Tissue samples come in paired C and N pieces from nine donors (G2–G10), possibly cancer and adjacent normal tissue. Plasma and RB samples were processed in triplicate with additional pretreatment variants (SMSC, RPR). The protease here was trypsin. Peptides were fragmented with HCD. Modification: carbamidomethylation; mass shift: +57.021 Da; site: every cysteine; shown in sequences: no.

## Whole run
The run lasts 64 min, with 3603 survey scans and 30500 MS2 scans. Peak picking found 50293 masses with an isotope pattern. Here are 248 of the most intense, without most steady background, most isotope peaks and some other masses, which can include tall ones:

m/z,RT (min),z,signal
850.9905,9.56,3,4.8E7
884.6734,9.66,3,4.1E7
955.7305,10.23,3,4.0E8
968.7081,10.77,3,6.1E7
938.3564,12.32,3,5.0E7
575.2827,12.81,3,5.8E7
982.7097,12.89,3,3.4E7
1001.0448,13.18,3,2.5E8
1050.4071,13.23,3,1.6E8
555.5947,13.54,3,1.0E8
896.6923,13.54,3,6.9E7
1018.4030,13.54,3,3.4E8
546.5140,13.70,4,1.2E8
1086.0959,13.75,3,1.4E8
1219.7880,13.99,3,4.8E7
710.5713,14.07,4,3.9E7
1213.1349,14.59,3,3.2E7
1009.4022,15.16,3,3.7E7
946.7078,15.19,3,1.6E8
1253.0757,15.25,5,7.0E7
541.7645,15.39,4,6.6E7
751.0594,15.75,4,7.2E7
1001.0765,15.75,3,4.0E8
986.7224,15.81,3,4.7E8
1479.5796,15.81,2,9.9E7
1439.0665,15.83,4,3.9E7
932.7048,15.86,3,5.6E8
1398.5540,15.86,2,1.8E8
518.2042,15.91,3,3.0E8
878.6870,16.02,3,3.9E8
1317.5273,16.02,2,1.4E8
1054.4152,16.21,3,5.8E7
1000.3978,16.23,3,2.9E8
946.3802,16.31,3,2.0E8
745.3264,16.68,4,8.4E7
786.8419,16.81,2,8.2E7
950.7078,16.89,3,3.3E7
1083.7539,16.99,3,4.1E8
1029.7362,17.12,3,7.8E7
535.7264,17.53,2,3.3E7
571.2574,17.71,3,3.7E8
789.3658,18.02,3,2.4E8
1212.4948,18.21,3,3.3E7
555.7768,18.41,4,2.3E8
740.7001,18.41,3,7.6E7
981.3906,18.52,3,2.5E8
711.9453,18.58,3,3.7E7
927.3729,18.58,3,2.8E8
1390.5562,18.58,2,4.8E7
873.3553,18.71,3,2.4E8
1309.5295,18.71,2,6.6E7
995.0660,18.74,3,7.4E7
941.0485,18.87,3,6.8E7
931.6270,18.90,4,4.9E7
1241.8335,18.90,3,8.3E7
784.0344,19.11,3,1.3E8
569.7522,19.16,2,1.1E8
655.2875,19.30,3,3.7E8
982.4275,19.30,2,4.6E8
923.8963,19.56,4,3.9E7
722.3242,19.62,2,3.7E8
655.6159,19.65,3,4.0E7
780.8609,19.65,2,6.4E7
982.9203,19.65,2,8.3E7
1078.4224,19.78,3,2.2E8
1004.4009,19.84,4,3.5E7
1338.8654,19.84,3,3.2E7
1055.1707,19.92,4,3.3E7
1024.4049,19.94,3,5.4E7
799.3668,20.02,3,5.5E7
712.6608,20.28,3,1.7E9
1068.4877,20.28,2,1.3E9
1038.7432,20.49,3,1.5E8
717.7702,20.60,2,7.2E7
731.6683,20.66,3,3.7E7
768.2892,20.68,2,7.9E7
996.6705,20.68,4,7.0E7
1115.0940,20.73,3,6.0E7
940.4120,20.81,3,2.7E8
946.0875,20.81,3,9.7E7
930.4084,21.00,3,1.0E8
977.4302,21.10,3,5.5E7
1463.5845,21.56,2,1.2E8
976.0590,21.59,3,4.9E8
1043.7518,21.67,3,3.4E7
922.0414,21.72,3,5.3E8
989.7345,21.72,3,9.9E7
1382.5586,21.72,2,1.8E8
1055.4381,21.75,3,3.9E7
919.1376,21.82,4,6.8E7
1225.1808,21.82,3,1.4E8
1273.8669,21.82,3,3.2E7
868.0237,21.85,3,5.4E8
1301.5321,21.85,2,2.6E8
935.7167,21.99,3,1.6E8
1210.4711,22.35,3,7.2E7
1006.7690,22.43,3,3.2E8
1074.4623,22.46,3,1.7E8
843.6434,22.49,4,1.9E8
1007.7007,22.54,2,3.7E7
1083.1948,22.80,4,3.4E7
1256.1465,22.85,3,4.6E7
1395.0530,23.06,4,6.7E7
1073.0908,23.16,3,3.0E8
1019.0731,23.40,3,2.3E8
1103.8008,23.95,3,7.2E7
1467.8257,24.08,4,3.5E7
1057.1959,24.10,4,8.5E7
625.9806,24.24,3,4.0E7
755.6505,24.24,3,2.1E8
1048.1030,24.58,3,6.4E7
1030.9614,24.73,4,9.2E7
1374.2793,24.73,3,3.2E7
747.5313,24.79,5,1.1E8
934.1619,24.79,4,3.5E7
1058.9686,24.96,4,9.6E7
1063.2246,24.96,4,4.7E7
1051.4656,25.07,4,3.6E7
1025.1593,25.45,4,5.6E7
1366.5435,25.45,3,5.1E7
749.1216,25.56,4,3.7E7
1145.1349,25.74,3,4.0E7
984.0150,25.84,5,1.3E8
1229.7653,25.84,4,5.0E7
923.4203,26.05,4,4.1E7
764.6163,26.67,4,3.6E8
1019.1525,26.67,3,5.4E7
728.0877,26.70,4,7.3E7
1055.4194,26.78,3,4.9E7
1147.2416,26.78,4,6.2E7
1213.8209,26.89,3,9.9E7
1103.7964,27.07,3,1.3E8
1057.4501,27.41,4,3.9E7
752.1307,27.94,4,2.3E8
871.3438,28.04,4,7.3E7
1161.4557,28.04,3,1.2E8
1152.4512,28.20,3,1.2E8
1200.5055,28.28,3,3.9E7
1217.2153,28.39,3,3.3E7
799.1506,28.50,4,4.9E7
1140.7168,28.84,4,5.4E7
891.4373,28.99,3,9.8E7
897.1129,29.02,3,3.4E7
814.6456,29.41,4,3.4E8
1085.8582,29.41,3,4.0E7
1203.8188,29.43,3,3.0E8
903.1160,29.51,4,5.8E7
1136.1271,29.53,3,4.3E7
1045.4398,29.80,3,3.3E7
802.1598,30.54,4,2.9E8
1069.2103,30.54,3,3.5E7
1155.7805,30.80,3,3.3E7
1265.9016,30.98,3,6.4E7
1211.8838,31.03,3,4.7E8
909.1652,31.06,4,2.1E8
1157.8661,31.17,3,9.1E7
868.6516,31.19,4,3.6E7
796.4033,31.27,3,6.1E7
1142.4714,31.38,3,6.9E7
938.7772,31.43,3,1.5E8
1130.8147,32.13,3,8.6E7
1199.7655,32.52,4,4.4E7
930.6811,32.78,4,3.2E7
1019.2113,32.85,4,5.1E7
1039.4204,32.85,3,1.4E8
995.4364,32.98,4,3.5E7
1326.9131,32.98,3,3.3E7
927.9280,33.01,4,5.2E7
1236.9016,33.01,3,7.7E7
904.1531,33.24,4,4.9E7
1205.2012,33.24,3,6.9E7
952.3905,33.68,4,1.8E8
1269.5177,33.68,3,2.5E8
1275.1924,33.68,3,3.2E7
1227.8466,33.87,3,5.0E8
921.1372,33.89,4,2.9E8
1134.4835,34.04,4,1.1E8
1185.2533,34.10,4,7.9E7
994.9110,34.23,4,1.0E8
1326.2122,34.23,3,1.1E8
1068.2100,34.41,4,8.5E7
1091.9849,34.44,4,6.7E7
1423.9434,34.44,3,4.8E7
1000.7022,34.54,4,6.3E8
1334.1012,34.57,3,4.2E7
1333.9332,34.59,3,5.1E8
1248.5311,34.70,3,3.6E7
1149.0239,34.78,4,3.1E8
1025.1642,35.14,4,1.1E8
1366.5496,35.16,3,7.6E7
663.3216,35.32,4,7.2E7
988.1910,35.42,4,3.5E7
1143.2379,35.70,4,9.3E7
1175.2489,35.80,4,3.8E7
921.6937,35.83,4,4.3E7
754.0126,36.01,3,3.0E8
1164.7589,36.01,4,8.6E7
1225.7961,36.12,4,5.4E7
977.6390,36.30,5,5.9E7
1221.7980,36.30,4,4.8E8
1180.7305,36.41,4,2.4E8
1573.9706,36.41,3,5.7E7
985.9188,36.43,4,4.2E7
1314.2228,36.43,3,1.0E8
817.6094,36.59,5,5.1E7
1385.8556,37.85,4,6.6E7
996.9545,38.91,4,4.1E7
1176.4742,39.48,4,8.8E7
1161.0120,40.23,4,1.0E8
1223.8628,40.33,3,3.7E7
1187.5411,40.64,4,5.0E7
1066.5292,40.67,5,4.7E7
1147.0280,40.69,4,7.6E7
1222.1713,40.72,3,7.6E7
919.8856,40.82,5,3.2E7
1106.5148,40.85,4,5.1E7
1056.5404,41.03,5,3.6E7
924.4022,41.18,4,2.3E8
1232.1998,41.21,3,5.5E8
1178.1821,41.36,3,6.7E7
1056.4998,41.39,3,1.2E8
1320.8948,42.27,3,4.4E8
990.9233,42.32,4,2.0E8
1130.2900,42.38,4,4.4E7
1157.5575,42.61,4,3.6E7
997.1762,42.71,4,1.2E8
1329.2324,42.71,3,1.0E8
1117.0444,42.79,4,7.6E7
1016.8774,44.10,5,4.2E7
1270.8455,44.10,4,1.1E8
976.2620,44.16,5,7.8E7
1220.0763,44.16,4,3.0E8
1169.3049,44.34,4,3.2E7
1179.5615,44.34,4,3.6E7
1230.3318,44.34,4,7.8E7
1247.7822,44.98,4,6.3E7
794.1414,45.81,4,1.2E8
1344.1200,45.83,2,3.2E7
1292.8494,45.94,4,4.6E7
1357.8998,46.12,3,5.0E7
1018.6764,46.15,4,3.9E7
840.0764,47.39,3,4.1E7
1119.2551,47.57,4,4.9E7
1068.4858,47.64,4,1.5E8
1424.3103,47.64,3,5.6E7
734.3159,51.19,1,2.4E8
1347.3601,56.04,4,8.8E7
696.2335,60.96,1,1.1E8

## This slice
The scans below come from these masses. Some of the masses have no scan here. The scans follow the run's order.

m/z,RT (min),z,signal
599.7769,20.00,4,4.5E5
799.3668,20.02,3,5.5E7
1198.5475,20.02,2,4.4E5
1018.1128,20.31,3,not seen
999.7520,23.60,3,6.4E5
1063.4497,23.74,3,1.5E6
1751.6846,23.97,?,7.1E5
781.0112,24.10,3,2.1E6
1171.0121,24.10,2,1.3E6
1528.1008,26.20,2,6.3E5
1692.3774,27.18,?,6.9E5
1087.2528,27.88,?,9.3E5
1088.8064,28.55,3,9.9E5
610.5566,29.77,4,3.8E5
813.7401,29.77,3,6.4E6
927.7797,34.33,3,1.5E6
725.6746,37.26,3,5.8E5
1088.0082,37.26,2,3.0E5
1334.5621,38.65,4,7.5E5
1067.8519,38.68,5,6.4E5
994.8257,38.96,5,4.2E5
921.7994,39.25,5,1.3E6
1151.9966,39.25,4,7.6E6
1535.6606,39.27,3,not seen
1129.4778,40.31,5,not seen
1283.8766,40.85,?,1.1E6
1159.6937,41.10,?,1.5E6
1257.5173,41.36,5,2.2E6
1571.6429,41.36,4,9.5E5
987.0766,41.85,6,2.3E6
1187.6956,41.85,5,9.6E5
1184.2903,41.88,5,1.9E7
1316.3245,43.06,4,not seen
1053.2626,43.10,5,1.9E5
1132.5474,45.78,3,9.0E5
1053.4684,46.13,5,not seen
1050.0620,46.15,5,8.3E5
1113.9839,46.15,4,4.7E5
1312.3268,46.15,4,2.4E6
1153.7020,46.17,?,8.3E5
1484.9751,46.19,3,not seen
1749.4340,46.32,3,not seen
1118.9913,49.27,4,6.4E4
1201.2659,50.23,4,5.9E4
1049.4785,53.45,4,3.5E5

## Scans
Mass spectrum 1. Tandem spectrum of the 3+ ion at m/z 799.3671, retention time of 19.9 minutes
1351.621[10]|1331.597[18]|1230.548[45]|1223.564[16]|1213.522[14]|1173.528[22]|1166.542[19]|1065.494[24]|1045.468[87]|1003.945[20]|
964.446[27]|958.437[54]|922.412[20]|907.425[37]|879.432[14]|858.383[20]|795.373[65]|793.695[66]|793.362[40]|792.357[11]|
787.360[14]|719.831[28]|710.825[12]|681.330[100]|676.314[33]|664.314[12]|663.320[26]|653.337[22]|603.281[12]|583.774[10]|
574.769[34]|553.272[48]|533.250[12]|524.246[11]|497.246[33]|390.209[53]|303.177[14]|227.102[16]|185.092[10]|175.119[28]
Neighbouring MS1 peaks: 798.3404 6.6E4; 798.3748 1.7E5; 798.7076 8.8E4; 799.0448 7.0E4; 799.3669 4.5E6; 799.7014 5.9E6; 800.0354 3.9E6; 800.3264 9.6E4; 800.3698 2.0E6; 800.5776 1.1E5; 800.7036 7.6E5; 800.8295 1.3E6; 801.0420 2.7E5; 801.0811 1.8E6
Best hit: RPGGEPSPEGTTGQSYNQYSQR
Est. probability: 99%
Peak labels: 681.330 [b7] | 1045.468 [y8] | 793.695 [precursor-NH3^3] | 795.373 [y6] | 958.437 [y7] | 390.209 [y3] | 553.272 [y4] | 1230.548 [y10] | 793.362 [precursor-H2O^3] | 907.425 [b9] | 574.769 [b12-H2O^2] | 497.246 [b5] | 676.314 [b14^2] | 175.119 [y1] | 719.831 [b15^2] | 964.446 [b10] | 663.320 [b7-H2O] | 1065.494 [b11] | 1173.528 [y9] | 653.337 [a7] | 922.412 [b18^2] | 1003.945 [b19^2] | 858.383 [b17^2] | 1166.542 [b12] | 1331.597 [y11] | 227.102 [internal EP] | 1223.564 [b13] | 303.177 [y2] | 879.432 [a9] | 1213.522 [y10-NH3] | 603.281 [b13-H2O^2] | 533.250 [b11^2] | 710.825 [b15-H2O^2] | 792.357 [b16-H2O^2] | 524.246 [b11-H2O^2] | 1351.621 [b14] | 583.774 [b12^2] | 185.092 [internal PS]

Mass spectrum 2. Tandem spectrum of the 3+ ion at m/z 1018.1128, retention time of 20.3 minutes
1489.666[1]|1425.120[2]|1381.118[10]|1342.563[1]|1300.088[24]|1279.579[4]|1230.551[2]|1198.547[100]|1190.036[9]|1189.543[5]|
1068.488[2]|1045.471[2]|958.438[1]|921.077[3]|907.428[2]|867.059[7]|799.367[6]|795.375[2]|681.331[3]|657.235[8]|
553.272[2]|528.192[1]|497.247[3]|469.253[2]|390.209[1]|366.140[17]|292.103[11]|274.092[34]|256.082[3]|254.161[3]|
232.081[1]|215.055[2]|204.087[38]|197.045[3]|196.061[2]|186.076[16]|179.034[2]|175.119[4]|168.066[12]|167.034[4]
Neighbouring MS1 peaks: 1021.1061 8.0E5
Best hit: RPGGEPSPEGTTGQSYNQYSQR plus O-linked sugar of composition HexNAc1Hex1NeuAc1 (+656.228 Da), site not determined
Est. probability: 90%
Peak labels: 1198.547 [Y0^2] | 204.087 [oxonium HexNAc] | 274.092 [oxonium NeuAc-H2O] | 1300.088 [Y1^2] | 366.140 [oxonium HexHexNAc] | 186.076 [oxonium HexNAc-H2O] | 168.066 [oxonium HexNAc-2H2O] | 292.103 [oxonium NeuAc] | 657.235 [oxonium HexHexNAcNeuAc] | 867.059 [Y1^3] | 799.367 [Y0^3] | 175.119 [y1] | 254.161 [b2] | 497.247 [b5] | 681.331 [b7] | 1045.471 [y8] | 795.375 [y6] | 907.428 [b9] | 469.253 [a5] | 1230.551 [y10] | 553.272 [y4] | 390.209 [y3] | 1489.666 [y13] | 958.438 [y7]

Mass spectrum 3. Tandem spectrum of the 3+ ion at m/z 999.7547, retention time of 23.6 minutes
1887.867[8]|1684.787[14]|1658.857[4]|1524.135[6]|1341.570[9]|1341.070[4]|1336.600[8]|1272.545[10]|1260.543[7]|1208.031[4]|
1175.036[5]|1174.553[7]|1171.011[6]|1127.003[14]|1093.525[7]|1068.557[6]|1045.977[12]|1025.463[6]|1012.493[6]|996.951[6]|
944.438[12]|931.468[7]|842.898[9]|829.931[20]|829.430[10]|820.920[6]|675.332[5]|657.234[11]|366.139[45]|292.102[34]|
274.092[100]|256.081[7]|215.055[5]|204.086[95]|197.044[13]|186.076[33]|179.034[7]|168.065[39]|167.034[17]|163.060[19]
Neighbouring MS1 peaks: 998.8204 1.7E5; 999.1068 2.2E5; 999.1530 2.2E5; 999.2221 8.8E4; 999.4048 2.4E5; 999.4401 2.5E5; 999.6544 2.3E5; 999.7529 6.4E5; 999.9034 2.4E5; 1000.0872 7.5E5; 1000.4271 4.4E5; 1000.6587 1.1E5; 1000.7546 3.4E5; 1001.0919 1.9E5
Best hit: unassigned

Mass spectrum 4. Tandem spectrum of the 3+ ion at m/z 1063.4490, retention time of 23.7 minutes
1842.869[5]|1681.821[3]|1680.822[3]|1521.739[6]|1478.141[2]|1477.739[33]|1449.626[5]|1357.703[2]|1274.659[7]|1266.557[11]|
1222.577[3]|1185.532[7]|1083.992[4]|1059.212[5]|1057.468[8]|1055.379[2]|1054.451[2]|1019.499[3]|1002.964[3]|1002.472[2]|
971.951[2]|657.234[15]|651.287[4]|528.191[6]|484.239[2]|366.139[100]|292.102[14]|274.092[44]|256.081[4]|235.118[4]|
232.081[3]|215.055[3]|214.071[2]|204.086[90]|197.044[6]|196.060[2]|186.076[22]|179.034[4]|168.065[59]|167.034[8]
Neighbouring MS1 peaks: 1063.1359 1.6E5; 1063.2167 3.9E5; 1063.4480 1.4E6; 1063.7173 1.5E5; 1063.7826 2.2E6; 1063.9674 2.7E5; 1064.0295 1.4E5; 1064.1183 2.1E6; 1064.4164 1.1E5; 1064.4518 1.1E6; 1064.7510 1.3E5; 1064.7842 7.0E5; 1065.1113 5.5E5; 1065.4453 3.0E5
Best hit: none found

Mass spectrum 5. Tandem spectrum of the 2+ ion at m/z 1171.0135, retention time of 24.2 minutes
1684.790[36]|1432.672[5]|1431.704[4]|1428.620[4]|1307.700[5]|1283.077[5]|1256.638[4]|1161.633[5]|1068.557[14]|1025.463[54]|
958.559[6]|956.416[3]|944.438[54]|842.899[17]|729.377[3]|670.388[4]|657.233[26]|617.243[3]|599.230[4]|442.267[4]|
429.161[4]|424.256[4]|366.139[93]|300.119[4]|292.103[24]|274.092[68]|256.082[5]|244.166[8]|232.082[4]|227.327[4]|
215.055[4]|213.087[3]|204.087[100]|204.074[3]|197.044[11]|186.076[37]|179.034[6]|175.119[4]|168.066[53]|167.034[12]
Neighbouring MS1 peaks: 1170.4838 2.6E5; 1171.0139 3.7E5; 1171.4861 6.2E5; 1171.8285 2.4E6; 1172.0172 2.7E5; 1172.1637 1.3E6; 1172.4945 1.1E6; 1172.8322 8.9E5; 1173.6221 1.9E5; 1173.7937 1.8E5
Best hit: SPDESTPELSAEPTPK, carrying O-linked sugar of composition HexNAc1Hex1NeuAc1 (+656.228 Da) at an undetermined site
Est. probability: 90%
Peak labels: 204.087 [oxonium HexNAc] | 366.139 [oxonium HexHexNAc] | 274.092 [oxonium NeuAc-H2O] | 944.438 [Y1^2] | 168.066 [oxonium HexNAc-2H2O] | 186.076 [oxonium HexNAc-H2O] | 1684.790 [Y0] | 657.233 [oxonium HexHexNAcNeuAc] | 292.103 [oxonium NeuAc] | 842.899 [Y0^2] | 1068.557 [y10] | 244.166 [y2] | 300.119 [b3] | 429.161 [b4] | 1256.638 [y12] | 442.267 [y4] | 424.256 [y4-H2O] | 599.230 [b6-H2O] | 213.087 [internal PD] | 956.416 [b9] | 729.377 [y7] | 617.243 [b6]

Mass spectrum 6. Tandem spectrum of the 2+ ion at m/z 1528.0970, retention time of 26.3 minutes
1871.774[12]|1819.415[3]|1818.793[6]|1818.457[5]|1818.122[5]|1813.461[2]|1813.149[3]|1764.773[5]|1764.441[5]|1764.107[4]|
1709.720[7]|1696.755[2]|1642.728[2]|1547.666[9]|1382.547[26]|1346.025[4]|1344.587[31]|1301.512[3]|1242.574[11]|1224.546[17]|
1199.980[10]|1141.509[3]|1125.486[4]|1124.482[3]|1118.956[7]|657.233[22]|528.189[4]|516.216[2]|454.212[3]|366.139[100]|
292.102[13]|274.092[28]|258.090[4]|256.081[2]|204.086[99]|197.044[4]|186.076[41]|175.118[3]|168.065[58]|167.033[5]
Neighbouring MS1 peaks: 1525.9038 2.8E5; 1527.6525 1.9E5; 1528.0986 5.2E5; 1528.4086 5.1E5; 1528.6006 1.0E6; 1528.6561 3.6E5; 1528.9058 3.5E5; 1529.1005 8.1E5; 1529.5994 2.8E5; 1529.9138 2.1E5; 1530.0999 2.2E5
Best hit: no reliable match

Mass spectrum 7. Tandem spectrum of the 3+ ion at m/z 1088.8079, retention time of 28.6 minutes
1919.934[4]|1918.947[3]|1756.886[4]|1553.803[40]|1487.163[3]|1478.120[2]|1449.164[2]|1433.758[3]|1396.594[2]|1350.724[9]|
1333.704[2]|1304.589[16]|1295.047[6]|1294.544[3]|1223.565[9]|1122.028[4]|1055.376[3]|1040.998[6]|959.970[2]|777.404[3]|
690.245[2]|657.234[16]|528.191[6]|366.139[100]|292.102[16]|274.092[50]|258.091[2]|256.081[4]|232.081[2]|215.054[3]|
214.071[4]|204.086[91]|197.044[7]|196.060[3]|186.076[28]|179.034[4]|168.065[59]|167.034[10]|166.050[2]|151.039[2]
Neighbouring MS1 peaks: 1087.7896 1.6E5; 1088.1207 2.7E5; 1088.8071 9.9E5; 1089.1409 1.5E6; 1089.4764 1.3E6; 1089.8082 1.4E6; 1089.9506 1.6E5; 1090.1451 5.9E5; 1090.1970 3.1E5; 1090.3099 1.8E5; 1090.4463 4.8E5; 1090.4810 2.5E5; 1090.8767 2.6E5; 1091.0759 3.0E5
Best hit: unidentified

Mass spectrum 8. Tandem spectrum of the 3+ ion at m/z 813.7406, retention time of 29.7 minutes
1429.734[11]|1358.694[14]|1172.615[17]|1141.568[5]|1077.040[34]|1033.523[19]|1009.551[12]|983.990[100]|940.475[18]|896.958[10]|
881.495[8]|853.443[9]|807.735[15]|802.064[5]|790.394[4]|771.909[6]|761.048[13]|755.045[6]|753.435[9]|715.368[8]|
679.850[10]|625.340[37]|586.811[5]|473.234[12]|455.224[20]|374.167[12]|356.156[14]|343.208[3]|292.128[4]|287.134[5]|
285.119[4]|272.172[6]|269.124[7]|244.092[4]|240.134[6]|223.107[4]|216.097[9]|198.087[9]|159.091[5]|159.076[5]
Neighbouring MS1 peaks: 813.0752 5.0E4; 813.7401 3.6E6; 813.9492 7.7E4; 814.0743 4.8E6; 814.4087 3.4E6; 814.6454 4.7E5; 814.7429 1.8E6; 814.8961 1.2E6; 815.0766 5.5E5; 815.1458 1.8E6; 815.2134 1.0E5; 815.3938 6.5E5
Best hit: ASQSVSSSYLAWYQQKPGQAPR
Est. probability: 99%
Peak labels: 983.990 [y17^2] | 625.340 [y6] | 1077.040 [y19^2] | 455.224 [b5-H2O] | 1033.523 [y18^2] | 940.475 [y16^2] | 1172.615 [y10] | 807.735 [precursor-H2O^3] | 356.156 [b4-H2O] | 1358.694 [y11] | 761.048 [y20^3] | 1009.551 [y9] | 473.234 [b5] | 374.167 [b4] | 1429.734 [y12] | 896.958 [y15^2] | 679.850 [y11^2] | 216.097 [internal SQ] | 753.435 [y7] | 198.087 [internal SQ-H2O] | 853.443 [y14^2] | 881.495 [y8] | 715.368 [y12^2] | 269.124 [b3-H2O] | 771.909 [y13^2] | 272.172 [y2] | 159.076 [b2] | 159.091 [imm. W] | 586.811 [y10^2] | 287.134 [b3] | 292.128 [internal YQ] | 343.208 [y3]

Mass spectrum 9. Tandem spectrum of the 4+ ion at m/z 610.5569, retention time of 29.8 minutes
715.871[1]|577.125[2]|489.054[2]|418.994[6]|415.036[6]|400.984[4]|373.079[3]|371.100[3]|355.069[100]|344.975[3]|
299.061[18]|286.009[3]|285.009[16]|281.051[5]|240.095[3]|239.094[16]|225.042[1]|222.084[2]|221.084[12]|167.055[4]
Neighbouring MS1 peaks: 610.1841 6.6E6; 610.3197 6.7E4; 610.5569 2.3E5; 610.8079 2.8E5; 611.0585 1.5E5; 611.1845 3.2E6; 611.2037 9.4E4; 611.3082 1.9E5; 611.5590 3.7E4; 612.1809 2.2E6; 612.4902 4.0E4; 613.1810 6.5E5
Best hit: ASQSVSSSYLAWYQQKPGQAPR
Est. probability: 60%
Peak labels: nothing assigned

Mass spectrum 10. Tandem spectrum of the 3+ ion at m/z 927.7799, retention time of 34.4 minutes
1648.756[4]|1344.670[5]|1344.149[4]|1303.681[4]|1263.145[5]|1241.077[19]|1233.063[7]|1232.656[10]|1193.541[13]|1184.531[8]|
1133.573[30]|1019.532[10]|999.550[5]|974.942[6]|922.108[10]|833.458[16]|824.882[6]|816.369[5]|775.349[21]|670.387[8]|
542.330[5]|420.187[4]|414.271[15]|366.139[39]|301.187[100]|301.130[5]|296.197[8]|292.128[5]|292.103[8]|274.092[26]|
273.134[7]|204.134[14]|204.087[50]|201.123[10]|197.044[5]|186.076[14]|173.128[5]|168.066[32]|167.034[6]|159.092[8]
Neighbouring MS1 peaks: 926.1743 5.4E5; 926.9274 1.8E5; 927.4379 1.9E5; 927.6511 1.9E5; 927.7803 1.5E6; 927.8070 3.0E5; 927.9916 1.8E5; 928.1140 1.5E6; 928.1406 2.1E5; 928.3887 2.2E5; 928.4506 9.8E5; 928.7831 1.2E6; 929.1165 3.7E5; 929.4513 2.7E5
Best hit: VTISCSGSSSNIGNNAVNWYQQLPGK
Est. probability: 90%
Peak labels: 301.187 [y3] | 1133.573 [y9] | 833.458 [y7] | 414.271 [y4] | 204.134 [y2] | 1193.541 [b12] | 1019.532 [y8] | 922.108 [precursor-NH3^3] | 201.123 [b2] | 296.197 [b3-H2O] | 159.092 [imm. W] | 670.387 [y6] | 273.134 [internal NW-CO] | 173.128 [a2] | 542.330 [y5] | 301.130 [internal NW] | 292.128 [internal YQ] | 420.187 [internal YQQ] | 1303.681 [y11] | 1648.756 [b17]

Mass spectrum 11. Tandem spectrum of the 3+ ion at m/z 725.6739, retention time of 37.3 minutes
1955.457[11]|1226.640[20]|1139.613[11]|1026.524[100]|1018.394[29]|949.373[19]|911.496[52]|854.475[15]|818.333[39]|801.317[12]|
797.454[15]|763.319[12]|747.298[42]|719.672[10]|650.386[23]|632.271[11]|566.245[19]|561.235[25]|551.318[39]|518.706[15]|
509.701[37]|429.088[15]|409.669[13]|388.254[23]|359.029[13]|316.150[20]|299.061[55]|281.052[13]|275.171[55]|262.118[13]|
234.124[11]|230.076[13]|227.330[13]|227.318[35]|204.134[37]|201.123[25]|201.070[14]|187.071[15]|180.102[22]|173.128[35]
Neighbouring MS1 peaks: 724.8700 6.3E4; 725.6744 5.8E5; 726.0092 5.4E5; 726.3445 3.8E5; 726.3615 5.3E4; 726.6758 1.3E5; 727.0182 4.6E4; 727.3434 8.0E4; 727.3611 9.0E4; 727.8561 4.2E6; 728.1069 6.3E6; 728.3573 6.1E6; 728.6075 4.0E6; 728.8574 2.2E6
Best hit: IM(+15.99)NGEADAMSLDGGFVYIAGK
Est. probability: 99%
Peak labels: 1026.524 [y10] | 275.171 [y3] | 911.496 [y9] | 747.298 [b7] | 551.318 [y5] | 818.333 [b8] | 204.134 [y2] | 173.128 [internal SL-CO] | 1018.394 [b10-H2O] | 561.235 [b5] | 201.123 [internal SL] | 388.254 [y4] | 650.386 [y6] | 316.150 [internal SLD] | 1226.640 [y12] | 949.373 [b9] | 797.454 [y7] | 854.475 [y8] | 187.071 [internal GE] | 230.076 [internal DGG] | 262.118 [internal GGF] | 632.271 [b6] | 1139.613 [y11] | 719.672 [precursor-H2O^3]

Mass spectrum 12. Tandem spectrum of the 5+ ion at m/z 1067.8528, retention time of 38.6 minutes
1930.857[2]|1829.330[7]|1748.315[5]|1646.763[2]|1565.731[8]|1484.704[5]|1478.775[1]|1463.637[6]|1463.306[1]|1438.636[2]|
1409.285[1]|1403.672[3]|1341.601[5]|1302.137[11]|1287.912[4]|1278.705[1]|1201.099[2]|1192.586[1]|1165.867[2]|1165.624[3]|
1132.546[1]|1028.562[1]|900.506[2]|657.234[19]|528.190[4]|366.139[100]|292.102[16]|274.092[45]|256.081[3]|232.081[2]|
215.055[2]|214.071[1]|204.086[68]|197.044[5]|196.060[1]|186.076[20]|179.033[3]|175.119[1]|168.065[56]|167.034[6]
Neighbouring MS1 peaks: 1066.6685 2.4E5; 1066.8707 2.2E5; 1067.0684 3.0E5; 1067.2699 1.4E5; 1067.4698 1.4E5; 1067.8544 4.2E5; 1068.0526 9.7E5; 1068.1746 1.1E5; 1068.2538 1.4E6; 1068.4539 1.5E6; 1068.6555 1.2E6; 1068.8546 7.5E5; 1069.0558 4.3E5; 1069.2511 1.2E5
Best hit: FN(+2935.04)LTETSEAEIHQSFQHLLR
Est. probability: 90%
Peak labels: 366.139 [oxonium HexHexNAc] | 204.086 [oxonium HexNAc] | 168.065 [oxonium HexNAc-2H2O] | 274.092 [oxonium NeuAc-H2O] | 186.076 [oxonium HexNAc-H2O] | 657.234 [oxonium HexHexNAcNeuAc] | 292.102 [oxonium NeuAc] | 1302.137 [Y1^2] | 1565.731 [Y4^2] | 1484.704 [Y3^2] | 528.190 [oxonium Hex2HexNAc] | 1165.624 [y9] | 1403.672 [Y2^2] | 1646.763 [Y5^2] | 900.506 [y7] | 1028.562 [y8] | 1278.705 [y10] | 175.119 [y1] | 1478.775 [y12]

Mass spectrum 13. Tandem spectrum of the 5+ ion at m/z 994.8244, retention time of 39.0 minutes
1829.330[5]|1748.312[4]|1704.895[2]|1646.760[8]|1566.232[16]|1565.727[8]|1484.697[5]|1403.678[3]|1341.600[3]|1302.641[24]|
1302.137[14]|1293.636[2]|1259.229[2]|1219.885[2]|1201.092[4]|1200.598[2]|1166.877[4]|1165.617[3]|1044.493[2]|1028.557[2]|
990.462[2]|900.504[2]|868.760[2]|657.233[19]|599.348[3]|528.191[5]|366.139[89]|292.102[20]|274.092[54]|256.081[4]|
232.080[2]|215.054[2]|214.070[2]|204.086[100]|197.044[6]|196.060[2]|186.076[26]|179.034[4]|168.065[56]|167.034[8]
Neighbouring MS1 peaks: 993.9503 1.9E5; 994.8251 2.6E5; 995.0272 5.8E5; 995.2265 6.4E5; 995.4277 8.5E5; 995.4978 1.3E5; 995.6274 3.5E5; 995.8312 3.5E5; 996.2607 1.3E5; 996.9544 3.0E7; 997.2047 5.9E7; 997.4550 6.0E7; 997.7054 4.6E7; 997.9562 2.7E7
Best hit: unassigned

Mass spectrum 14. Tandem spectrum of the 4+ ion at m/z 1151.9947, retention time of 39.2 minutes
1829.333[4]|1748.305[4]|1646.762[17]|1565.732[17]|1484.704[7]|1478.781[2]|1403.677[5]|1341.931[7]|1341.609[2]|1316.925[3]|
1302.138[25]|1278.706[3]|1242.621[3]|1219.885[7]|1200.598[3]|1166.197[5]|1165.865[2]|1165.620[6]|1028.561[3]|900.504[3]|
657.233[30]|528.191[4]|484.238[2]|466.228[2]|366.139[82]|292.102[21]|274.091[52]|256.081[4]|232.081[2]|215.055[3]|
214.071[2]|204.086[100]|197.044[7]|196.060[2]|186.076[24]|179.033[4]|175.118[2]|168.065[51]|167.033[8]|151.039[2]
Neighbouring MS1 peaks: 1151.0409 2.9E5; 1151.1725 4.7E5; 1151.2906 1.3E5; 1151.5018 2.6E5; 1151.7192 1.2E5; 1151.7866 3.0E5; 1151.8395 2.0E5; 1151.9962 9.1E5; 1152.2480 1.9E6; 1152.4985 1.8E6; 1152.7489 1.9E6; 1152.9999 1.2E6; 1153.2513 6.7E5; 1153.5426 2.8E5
Best hit: FN(+2204.77)LTETSEAEIHQSFQHLLR
Est. probability: 90%
Peak labels: 204.086 [oxonium HexNAc] | 366.139 [oxonium HexHexNAc] | 274.091 [oxonium NeuAc-H2O] | 168.065 [oxonium HexNAc-2H2O] | 657.233 [oxonium HexHexNAcNeuAc] | 1302.138 [Y1^2] | 186.076 [oxonium HexNAc-H2O] | 292.102 [oxonium NeuAc] | 1646.762 [Y5^2] | 1565.732 [Y4^2] | 1484.704 [Y3^2] | 1165.620 [y9] | 1403.677 [Y2^2] | 528.191 [oxonium Hex2HexNAc] | 900.504 [y7] | 1028.561 [y8] | 1278.706 [y10] | 1200.598 [Y0^2] | 175.118 [y1] | 1478.781 [y12]

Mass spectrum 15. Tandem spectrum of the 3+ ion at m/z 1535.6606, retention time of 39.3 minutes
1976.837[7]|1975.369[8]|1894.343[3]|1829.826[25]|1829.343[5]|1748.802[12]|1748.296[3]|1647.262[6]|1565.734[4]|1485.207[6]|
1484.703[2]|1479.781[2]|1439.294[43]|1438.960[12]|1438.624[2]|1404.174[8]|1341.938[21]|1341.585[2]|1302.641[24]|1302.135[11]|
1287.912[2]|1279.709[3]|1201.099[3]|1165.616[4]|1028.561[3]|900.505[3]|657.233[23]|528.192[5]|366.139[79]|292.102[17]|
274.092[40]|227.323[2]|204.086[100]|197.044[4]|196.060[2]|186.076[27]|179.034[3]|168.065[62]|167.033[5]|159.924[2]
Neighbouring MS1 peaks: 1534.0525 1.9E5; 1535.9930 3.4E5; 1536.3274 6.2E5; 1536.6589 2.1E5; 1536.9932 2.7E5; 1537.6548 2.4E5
Best hit: not identified

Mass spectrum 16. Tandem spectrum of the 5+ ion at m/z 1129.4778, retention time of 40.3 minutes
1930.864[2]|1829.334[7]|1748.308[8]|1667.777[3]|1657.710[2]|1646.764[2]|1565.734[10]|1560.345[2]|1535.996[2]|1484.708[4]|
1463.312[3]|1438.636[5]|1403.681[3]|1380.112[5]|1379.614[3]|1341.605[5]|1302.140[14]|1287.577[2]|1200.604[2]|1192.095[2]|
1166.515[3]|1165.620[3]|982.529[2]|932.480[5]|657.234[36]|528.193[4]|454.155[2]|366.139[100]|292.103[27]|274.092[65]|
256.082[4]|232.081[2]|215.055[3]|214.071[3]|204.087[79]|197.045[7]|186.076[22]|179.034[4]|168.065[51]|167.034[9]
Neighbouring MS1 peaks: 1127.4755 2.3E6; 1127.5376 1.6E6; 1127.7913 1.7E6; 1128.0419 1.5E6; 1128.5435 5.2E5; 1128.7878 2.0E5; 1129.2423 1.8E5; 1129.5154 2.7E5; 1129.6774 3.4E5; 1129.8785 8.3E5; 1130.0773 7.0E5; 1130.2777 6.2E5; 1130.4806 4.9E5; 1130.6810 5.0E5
Best hit: none found

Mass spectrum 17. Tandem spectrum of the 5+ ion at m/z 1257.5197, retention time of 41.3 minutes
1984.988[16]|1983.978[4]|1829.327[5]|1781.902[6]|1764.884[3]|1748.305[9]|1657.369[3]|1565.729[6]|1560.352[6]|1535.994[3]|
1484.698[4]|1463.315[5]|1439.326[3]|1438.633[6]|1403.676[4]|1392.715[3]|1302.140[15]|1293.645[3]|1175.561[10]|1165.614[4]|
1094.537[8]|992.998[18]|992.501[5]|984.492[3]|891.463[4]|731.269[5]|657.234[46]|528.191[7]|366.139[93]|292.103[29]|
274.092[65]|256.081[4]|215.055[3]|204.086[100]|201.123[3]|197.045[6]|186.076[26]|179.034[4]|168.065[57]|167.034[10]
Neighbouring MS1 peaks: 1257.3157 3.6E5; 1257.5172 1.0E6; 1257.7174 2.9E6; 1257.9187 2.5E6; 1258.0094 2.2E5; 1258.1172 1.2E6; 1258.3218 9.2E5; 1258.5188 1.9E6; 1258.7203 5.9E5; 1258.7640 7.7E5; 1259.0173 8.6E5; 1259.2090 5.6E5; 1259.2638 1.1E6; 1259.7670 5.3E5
Best hit: no reliable match

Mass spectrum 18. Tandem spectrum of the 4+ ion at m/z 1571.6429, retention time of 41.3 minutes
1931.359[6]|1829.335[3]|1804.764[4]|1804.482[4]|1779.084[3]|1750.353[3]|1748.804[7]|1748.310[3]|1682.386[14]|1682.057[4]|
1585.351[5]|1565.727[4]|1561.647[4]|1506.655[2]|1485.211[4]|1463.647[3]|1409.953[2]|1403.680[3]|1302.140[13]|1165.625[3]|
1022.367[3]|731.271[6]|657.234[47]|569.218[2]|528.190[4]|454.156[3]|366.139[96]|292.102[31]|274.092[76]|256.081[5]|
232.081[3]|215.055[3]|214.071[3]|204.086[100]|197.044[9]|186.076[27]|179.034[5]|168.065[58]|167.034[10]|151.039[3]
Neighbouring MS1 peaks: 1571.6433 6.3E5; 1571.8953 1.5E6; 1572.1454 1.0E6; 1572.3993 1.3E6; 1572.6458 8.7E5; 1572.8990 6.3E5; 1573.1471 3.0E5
Best hit: unassigned

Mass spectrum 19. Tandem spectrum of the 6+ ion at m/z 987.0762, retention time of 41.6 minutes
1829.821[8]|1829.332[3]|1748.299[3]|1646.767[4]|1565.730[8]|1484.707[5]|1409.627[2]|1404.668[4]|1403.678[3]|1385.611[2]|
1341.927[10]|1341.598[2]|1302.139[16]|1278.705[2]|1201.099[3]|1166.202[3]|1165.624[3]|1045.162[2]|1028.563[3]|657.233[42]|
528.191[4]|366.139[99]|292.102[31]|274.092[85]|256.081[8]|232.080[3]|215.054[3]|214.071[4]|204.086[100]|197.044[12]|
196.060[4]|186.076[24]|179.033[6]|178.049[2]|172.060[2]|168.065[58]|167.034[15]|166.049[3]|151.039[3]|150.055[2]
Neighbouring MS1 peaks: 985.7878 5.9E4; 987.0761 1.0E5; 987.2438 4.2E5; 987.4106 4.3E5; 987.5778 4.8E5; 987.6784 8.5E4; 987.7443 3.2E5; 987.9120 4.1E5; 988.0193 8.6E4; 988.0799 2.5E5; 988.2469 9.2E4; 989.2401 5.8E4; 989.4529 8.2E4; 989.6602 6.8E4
Best hit: no reliable match

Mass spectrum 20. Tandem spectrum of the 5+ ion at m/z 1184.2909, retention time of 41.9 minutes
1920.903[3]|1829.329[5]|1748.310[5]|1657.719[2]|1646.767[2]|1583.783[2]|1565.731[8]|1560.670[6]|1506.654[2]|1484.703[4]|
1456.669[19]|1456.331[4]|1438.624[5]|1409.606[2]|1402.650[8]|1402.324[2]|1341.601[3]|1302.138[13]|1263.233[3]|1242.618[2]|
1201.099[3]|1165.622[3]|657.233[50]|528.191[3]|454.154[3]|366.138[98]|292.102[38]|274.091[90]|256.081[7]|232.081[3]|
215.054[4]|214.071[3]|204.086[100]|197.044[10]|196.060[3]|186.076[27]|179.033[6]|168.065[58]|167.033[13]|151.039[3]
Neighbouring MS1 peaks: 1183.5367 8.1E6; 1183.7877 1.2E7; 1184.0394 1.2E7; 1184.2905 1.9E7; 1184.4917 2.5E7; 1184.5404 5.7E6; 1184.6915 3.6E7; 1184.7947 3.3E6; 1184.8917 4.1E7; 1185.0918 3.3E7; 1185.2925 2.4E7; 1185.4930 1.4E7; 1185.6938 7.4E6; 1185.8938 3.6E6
Best hit: unassigned

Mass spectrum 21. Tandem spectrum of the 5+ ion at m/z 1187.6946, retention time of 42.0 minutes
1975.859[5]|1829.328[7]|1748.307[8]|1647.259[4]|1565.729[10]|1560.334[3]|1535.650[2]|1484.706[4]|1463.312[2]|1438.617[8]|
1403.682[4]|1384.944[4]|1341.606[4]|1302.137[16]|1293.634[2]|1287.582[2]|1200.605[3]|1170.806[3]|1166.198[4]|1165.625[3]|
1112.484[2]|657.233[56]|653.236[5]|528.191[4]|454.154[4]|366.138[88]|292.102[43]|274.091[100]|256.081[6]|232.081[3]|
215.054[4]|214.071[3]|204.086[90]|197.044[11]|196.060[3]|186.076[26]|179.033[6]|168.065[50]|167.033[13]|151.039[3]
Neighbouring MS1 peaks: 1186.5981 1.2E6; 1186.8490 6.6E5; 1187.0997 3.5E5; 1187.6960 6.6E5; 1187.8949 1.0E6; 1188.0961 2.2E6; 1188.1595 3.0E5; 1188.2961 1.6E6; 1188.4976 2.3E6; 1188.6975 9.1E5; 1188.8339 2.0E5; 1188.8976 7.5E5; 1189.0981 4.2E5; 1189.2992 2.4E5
Best hit: no reliable match

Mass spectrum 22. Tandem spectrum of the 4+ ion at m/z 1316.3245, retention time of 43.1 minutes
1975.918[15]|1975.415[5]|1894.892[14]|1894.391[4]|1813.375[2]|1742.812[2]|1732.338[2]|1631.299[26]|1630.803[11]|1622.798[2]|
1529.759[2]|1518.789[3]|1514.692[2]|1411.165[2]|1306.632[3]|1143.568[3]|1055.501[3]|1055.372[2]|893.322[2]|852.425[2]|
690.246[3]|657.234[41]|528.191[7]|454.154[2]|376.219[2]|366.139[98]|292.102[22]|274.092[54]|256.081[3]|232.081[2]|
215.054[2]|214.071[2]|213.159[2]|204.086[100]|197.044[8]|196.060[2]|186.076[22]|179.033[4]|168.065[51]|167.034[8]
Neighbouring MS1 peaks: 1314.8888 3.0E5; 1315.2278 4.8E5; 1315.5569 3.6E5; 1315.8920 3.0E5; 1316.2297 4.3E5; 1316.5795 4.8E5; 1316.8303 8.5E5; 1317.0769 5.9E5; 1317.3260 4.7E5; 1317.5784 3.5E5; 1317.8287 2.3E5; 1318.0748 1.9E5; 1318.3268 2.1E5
Best hit: IVLDPSGSM(+15.99)NIYLVLDGSDSIGASN(+2204.77)FTGAK
Est. probability: 90%
Peak labels: 204.086 [oxonium HexNAc] | 366.139 [oxonium HexHexNAc] | 274.092 [oxonium NeuAc-H2O] | 168.065 [oxonium HexNAc-2H2O] | 657.234 [oxonium HexHexNAcNeuAc] | 1631.299 [Y1^2+i] | 186.076 [oxonium HexNAc-H2O] | 292.102 [oxonium NeuAc] | 1975.918 [Y5^2+i] | 1894.892 [Y4^2+i] | 1630.803 [Y1^2] | 528.191 [oxonium Hex2HexNAc] | 1975.415 [Y5^2] | 1894.391 [Y4^2] | 1306.632 [b12] | 1518.789 [b14] | 1143.568 [b11] | 1813.375 [Y3^2] | 376.219 [y4] | 1732.338 [Y2^2] | 852.425 [y9] | 213.159 [b2]

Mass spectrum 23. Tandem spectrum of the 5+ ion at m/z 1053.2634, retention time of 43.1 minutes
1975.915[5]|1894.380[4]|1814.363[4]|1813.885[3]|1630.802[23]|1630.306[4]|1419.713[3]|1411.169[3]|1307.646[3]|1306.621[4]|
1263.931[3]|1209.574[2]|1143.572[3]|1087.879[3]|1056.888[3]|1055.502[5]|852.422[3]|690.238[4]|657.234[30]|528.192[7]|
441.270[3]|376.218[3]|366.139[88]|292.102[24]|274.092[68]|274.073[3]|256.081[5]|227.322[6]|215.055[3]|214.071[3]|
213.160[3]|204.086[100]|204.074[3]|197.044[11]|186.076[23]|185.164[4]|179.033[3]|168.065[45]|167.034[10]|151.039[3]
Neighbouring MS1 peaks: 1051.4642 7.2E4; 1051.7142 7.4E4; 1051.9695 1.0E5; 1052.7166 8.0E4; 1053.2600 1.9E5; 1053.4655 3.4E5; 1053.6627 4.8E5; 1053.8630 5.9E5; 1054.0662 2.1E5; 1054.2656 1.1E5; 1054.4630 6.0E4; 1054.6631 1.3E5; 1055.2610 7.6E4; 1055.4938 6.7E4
Best hit: IVLDPSGSM(+15.99)NIYLVLDGSDSIGASNFTGAK plus an N-glycan near 2205 Da; its composition is open
Est. probability: 90%
Peak labels: 204.086 [oxonium HexNAc] | 366.139 [oxonium HexHexNAc] | 274.092 [oxonium NeuAc-H2O] | 168.065 [oxonium HexNAc-2H2O] | 657.234 [oxonium HexHexNAcNeuAc] | 292.102 [oxonium NeuAc] | 186.076 [oxonium HexNAc-H2O] | 1630.802 [Y1^2] | 528.192 [oxonium Hex2HexNAc] | 185.164 [a2] | 1894.380 [Y4^2] | 1306.621 [b12] | 1143.572 [b11] | 213.160 [b2] | 1419.713 [b13] | 376.218 [y4] | 852.422 [y9] | 441.270 [b4]

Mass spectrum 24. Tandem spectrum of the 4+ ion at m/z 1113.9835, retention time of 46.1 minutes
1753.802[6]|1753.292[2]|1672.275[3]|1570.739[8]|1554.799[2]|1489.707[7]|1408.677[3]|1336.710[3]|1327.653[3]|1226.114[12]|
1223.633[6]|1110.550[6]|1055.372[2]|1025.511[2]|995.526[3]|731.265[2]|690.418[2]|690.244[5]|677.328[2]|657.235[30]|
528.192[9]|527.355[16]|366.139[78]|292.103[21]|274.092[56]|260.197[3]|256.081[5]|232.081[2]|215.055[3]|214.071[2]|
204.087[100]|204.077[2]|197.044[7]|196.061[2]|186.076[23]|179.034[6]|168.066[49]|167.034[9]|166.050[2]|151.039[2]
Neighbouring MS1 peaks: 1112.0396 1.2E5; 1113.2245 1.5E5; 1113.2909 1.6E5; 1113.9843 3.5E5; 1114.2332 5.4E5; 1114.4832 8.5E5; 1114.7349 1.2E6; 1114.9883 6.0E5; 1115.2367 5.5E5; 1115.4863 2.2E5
Best hit: AFITN(+2204.77)FSMIIDGM(+15.99)TYPGIIK
Est. probability: 90%
Peak labels: 204.087 [oxonium HexNAc] | 366.139 [oxonium HexHexNAc] | 274.092 [oxonium NeuAc-H2O] | 168.066 [oxonium HexNAc-2H2O] | 657.235 [oxonium HexHexNAcNeuAc] | 186.076 [oxonium HexNAc-H2O] | 292.103 [oxonium NeuAc] | 527.355 [y5] | 1226.114 [Y1^2] | 528.192 [oxonium Hex2HexNAc] | 1570.739 [Y5^2] | 1489.707 [Y4^2] | 1223.633 [y11] | 1110.550 [y10] | 1327.653 [Y2^2] | 1408.677 [Y3^2] | 995.526 [y9] | 260.197 [y2] | 1336.710 [y12] | 1554.799 [y14] | 677.328 [b6-NH3] | 690.418 [y6] | 1025.511 [b9]

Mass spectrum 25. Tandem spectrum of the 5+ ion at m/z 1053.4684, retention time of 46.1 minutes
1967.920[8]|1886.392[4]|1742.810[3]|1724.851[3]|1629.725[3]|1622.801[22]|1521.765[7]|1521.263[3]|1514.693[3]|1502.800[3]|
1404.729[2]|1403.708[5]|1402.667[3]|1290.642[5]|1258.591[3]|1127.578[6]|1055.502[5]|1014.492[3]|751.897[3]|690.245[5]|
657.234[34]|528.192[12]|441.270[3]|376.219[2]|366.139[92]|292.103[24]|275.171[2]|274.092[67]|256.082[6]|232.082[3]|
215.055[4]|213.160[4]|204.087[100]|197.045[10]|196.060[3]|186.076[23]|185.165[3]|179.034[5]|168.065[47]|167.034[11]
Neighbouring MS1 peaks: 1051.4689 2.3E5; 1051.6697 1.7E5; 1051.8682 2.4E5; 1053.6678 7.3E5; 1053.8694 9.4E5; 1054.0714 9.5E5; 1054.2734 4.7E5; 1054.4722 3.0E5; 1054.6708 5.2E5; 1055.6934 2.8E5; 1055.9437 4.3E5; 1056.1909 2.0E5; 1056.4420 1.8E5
Best hit: IVLDPSGSMNIYLVLDGSDSIGASNFTGAK, glycosylated (about 2222 Da of glycan, composition uncertain)
Est. probability: 90%
Peak labels: 204.087 [oxonium HexNAc] | 366.139 [oxonium HexHexNAc] | 274.092 [oxonium NeuAc-H2O] | 168.065 [oxonium HexNAc-2H2O] | 657.234 [oxonium HexHexNAcNeuAc] | 292.103 [oxonium NeuAc] | 186.076 [oxonium HexNAc-H2O] | 1622.801 [Y1^2] | 528.192 [oxonium Hex2HexNAc] | 1521.765 [Y0^2+i] | 1127.578 [b11] | 1403.708 [b13] | 1290.642 [b12] | 1886.392 [Y4^2] | 213.160 [b2] | 185.165 [a2] | 441.270 [b4] | 1502.800 [b14] | 1014.492 [b10] | 1521.263 [Y0^2] | 275.171 [y3] | 376.219 [y4]

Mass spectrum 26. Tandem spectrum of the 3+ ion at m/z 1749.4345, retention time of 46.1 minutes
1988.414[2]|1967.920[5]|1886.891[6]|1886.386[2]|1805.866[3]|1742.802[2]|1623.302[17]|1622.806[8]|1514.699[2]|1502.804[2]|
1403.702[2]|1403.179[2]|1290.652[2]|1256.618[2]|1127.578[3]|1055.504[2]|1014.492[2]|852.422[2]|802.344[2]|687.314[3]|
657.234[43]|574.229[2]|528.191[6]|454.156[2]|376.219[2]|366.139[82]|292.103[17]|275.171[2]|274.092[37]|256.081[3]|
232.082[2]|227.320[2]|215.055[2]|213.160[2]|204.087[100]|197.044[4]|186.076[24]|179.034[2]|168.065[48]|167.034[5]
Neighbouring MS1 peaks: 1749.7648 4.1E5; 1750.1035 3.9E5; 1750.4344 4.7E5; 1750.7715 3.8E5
Best hit: IVLDPSGSMNIYLVLDGSDSIGASN(+2204.77)FTGAK
Est. probability: 90%
Peak labels: 204.087 [oxonium HexNAc] | 366.139 [oxonium HexHexNAc] | 168.065 [oxonium HexNAc-2H2O] | 657.234 [oxonium HexHexNAcNeuAc] | 274.092 [oxonium NeuAc-H2O] | 186.076 [oxonium HexNAc-H2O] | 1623.302 [Y1^2+i] | 292.103 [oxonium NeuAc] | 1622.806 [Y1^2] | 528.191 [oxonium Hex2HexNAc] | 1886.891 [Y4^2+i] | 1127.578 [b11] | 1290.652 [b12] | 275.171 [y3] | 213.160 [b2] | 1502.804 [b14] | 376.219 [y4] | 1886.386 [Y4^2] | 574.229 [internal PSGSMN] | 1014.492 [b10] | 852.422 [y9]

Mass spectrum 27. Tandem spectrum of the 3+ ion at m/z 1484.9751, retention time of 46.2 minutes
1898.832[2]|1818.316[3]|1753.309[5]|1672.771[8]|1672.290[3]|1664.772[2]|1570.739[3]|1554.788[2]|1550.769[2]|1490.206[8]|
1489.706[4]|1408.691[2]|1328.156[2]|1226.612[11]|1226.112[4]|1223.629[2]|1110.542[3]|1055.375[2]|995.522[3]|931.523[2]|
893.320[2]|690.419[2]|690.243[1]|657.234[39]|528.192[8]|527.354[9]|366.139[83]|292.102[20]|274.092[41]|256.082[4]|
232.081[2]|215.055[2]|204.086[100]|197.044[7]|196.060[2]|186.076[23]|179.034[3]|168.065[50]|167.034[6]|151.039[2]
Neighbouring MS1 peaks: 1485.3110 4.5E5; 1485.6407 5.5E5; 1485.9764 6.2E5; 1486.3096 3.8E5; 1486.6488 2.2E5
Best hit: AFITN(+2204.77)FSMIIDGM(+15.99)TYPGIIK
Est. probability: 90%
Peak labels: 204.086 [oxonium HexNAc] | 366.139 [oxonium HexHexNAc] | 168.065 [oxonium HexNAc-2H2O] | 274.092 [oxonium NeuAc-H2O] | 657.234 [oxonium HexHexNAcNeuAc] | 186.076 [oxonium HexNAc-H2O] | 292.102 [oxonium NeuAc] | 1226.612 [Y1^2+i] | 527.354 [y5] | 1490.206 [Y4^2+i] | 528.192 [oxonium Hex2HexNAc] | 1226.112 [Y1^2] | 1489.706 [Y4^2] | 995.522 [y9] | 1570.739 [Y5^2] | 1110.542 [y10] | 1223.629 [y11] | 1554.788 [y14] | 931.523 [y9-CH4SO] | 690.419 [y6]

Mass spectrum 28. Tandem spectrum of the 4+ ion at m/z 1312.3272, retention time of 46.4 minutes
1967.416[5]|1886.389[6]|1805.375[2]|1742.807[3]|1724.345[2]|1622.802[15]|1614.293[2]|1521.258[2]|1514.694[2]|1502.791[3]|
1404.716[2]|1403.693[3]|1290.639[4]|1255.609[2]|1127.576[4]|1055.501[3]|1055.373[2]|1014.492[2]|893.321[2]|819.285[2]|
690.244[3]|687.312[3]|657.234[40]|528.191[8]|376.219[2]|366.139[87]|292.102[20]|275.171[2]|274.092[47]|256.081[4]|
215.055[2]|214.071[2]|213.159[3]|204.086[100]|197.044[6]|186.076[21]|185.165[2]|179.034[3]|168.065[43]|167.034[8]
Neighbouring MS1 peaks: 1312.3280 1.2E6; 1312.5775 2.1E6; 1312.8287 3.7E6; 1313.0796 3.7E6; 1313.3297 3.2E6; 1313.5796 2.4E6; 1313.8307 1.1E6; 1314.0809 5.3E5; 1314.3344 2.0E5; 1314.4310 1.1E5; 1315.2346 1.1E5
Best hit: IVLDPSGSMNIYLVLDGSDSIGASN(+2204.77)FTGAK
Est. probability: 90%
Peak labels: 204.086 [oxonium HexNAc] | 366.139 [oxonium HexHexNAc] | 274.092 [oxonium NeuAc-H2O] | 168.065 [oxonium HexNAc-2H2O] | 657.234 [oxonium HexHexNAcNeuAc] | 186.076 [oxonium HexNAc-H2O] | 292.102 [oxonium NeuAc] | 1622.802 [Y1^2] | 528.191 [oxonium Hex2HexNAc] | 1886.389 [Y4^2] | 1967.416 [Y5^2] | 1127.576 [b11] | 1290.639 [b12] | 1502.791 [b14] | 213.159 [b2] | 376.219 [y4] | 185.165 [a2] | 1805.375 [Y3^2] | 1014.492 [b10] | 275.171 [y3] | 1724.345 [Y2^2] | 1521.258 [Y0^2]

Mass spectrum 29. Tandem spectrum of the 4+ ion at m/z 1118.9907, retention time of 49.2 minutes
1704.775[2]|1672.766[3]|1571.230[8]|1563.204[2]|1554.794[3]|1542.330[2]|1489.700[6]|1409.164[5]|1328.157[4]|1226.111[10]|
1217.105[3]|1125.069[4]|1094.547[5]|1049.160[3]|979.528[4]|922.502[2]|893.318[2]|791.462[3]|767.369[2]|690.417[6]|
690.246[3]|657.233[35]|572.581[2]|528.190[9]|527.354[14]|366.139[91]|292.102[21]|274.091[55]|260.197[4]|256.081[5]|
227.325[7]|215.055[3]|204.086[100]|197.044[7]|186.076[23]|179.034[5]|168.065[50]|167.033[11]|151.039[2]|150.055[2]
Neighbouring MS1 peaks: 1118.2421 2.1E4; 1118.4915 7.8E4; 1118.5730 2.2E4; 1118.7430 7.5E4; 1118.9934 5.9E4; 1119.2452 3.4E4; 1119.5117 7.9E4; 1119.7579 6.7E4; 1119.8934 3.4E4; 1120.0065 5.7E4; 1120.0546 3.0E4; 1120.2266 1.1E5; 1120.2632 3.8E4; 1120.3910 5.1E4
Best hit: AFITNFSM(+15.99)IIDGMTYPGIIK plus an N-glycan near 2223 Da; its composition is open, taking the precursor as the M+2 isotope peak
Est. probability: 90%
Peak labels: 204.086 [oxonium HexNAc] | 366.139 [oxonium HexHexNAc] | 168.065 [oxonium HexNAc-2H2O] | 186.076 [oxonium HexNAc-H2O] | 527.354 [y5] | 1226.111 [Y1^2] | 528.190 [oxonium Hex2HexNAc] | 690.417 [y6] | 1489.700 [Y4^2] | 1094.547 [y10] | 979.528 [y9] | 260.197 [y2] | 1554.794 [y14] | 791.462 [y7] | 1704.775 [b15-NH3] | 922.502 [y8]

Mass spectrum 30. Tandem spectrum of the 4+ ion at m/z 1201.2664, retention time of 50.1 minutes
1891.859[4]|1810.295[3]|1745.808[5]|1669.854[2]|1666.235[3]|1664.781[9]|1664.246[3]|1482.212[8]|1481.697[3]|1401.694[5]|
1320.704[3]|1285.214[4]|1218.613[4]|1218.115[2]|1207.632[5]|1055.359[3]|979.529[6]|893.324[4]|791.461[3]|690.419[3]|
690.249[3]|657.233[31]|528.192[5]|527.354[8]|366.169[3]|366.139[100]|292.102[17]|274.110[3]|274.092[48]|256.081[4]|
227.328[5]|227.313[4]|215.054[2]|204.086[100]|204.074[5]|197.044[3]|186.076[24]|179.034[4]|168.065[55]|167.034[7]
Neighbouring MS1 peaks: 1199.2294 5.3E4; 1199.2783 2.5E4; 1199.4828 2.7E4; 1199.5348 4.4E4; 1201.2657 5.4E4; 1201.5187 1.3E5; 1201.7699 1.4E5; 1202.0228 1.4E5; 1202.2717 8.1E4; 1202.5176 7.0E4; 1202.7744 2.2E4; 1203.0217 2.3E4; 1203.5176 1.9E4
Best hit: AFITN(+2569.90)FSMIIDGMTYPGIIK
Est. probability: 90%
Peak labels: 366.139 [oxonium HexHexNAc] | 204.086 [oxonium HexNAc] | 168.065 [oxonium HexNAc-2H2O] | 274.092 [oxonium NeuAc-H2O] | 657.233 [oxonium HexHexNAcNeuAc] | 186.076 [oxonium HexNAc-H2O] | 292.102 [oxonium NeuAc] | 527.354 [y5] | 979.529 [y9] | 528.192 [oxonium Hex2HexNAc] | 1207.632 [y11] | 1218.613 [Y1^2+i] | 791.461 [y7] | 1320.704 [y12] | 690.419 [y6] | 1481.697 [Y4^2] | 1218.115 [Y1^2]

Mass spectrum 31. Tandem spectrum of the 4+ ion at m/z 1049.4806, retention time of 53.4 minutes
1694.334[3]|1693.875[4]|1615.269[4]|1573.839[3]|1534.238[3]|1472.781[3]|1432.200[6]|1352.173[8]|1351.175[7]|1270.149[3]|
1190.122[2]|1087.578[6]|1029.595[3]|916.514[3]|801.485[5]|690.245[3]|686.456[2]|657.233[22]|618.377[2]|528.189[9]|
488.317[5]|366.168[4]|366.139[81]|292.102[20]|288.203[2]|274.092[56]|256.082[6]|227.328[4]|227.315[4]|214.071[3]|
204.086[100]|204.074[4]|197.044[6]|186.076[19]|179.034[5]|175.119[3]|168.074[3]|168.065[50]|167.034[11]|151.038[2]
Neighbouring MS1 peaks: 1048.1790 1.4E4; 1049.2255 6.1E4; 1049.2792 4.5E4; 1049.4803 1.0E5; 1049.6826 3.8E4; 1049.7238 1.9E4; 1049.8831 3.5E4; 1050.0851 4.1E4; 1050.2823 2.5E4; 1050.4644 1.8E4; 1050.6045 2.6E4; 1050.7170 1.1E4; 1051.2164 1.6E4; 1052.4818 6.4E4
Best hit: AVNITSENLIDDVVSLIR, glycosylated (about 2223 Da of glycan, composition uncertain), taking the precursor as the M+1 isotope peak
Est. probability: 90%
Peak labels: 204.086 [oxonium HexNAc] | 366.139 [oxonium HexHexNAc] | 168.065 [oxonium HexNAc-2H2O] | 186.076 [oxonium HexNAc-H2O] | 528.189 [oxonium Hex2HexNAc] | 1351.175 [Y4^2] | 1432.200 [Y5^2] | 1087.578 [Y1^2] | 801.485 [y7] | 488.317 [y4] | 916.514 [y8] | 1573.839 [y14] | 1029.595 [y9] | 1270.149 [Y3^2] | 175.119 [y1] | 1472.781 [y13] | 288.203 [y2] | 686.456 [y6]

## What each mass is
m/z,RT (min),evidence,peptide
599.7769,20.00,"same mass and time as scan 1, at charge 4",RPGGEPSPEGTTGQSYNQYSQR
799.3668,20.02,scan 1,RPGGEPSPEGTTGQSYNQYSQR
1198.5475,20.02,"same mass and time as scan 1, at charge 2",RPGGEPSPEGTTGQSYNQYSQR
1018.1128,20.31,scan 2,RPGGEPSPEGTTGQSYNQYSQR with O-linked sugar of composition HexNAc1Hex1NeuAc1 (+656.228 Da) (unlocalised)
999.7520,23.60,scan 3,unassigned
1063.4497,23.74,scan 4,unassigned
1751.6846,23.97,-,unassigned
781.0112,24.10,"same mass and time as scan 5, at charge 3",SPDESTPELSAEPTPK with O-linked sugar of composition HexNAc1Hex1NeuAc1 (+656.228 Da) (unlocalised)
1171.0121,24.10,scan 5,"SPDESTPELSAEPTPK plus O-linked sugar of composition HexNAc1Hex1NeuAc1 (+656.228 Da), site not determined"
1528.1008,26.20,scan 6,unassigned
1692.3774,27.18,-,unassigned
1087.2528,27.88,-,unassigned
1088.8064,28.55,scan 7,unassigned
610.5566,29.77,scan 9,ASQSVSSSYLAWYQQKPGQAPR (uncertain)
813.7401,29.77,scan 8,ASQSVSSSYLAWYQQKPGQAPR
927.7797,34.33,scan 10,VTISCSGSSSNIGNNAVNWYQQLPGK
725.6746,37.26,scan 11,IM(+15.99)NGEADAMSLDGGFVYIAGK
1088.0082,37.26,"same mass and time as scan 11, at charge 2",IM(+15.99)NGEADAMSLDGGFVYIAGK
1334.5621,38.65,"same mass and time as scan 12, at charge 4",FN(+2935.04)LTETSEAEIHQSFQHLLR
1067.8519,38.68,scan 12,FN(+2935.04)LTETSEAEIHQSFQHLLR
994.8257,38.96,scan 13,unassigned
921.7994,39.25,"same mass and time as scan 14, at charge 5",FN(+2204.77)LTETSEAEIHQSFQHLLR
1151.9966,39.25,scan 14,FN(+2204.77)LTETSEAEIHQSFQHLLR
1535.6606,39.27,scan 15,unassigned
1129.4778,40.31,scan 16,unassigned
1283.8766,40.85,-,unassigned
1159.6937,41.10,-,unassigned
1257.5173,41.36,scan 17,unassigned
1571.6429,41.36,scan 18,unassigned
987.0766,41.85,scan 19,unassigned
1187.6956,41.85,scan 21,unassigned
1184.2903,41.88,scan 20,unassigned
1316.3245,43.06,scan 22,IVLDPSGSM(+15.99)NIYLVLDGSDSIGASN(+2204.77)FTGAK
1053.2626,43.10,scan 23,IVLDPSGSM(+15.99)NIYLVLDGSDSIGASNFTGAK plus an N-glycan near 2205 Da; its composition is open
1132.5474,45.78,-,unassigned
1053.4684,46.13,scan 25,"IVLDPSGSMNIYLVLDGSDSIGASNFTGAK with an N-glycan of about 2222 Da, composition not settled"
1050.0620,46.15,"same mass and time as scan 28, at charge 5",IVLDPSGSMNIYLVLDGSDSIGASN(+2204.77)FTGAK
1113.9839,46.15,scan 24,AFITN(+2204.77)FSMIIDGM(+15.99)TYPGIIK
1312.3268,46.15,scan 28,IVLDPSGSMNIYLVLDGSDSIGASN(+2204.77)FTGAK
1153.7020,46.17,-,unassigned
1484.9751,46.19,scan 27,AFITN(+2204.77)FSMIIDGM(+15.99)TYPGIIK
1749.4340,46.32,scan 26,IVLDPSGSMNIYLVLDGSDSIGASN(+2204.77)FTGAK
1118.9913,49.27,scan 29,"AFITNFSM(+15.99)IIDGMTYPGIIK carrying about 2223 Da of N-glycan of unsettled composition, taking the precursor as the M+2 isotope peak"
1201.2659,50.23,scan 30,AFITN(+2569.90)FSMIIDGMTYPGIIK
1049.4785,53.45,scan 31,"AVNITSENLIDDVVSLIR carrying about 2223 Da of N-glycan of unsettled composition, taking the precursor as the M+1 isotope peak"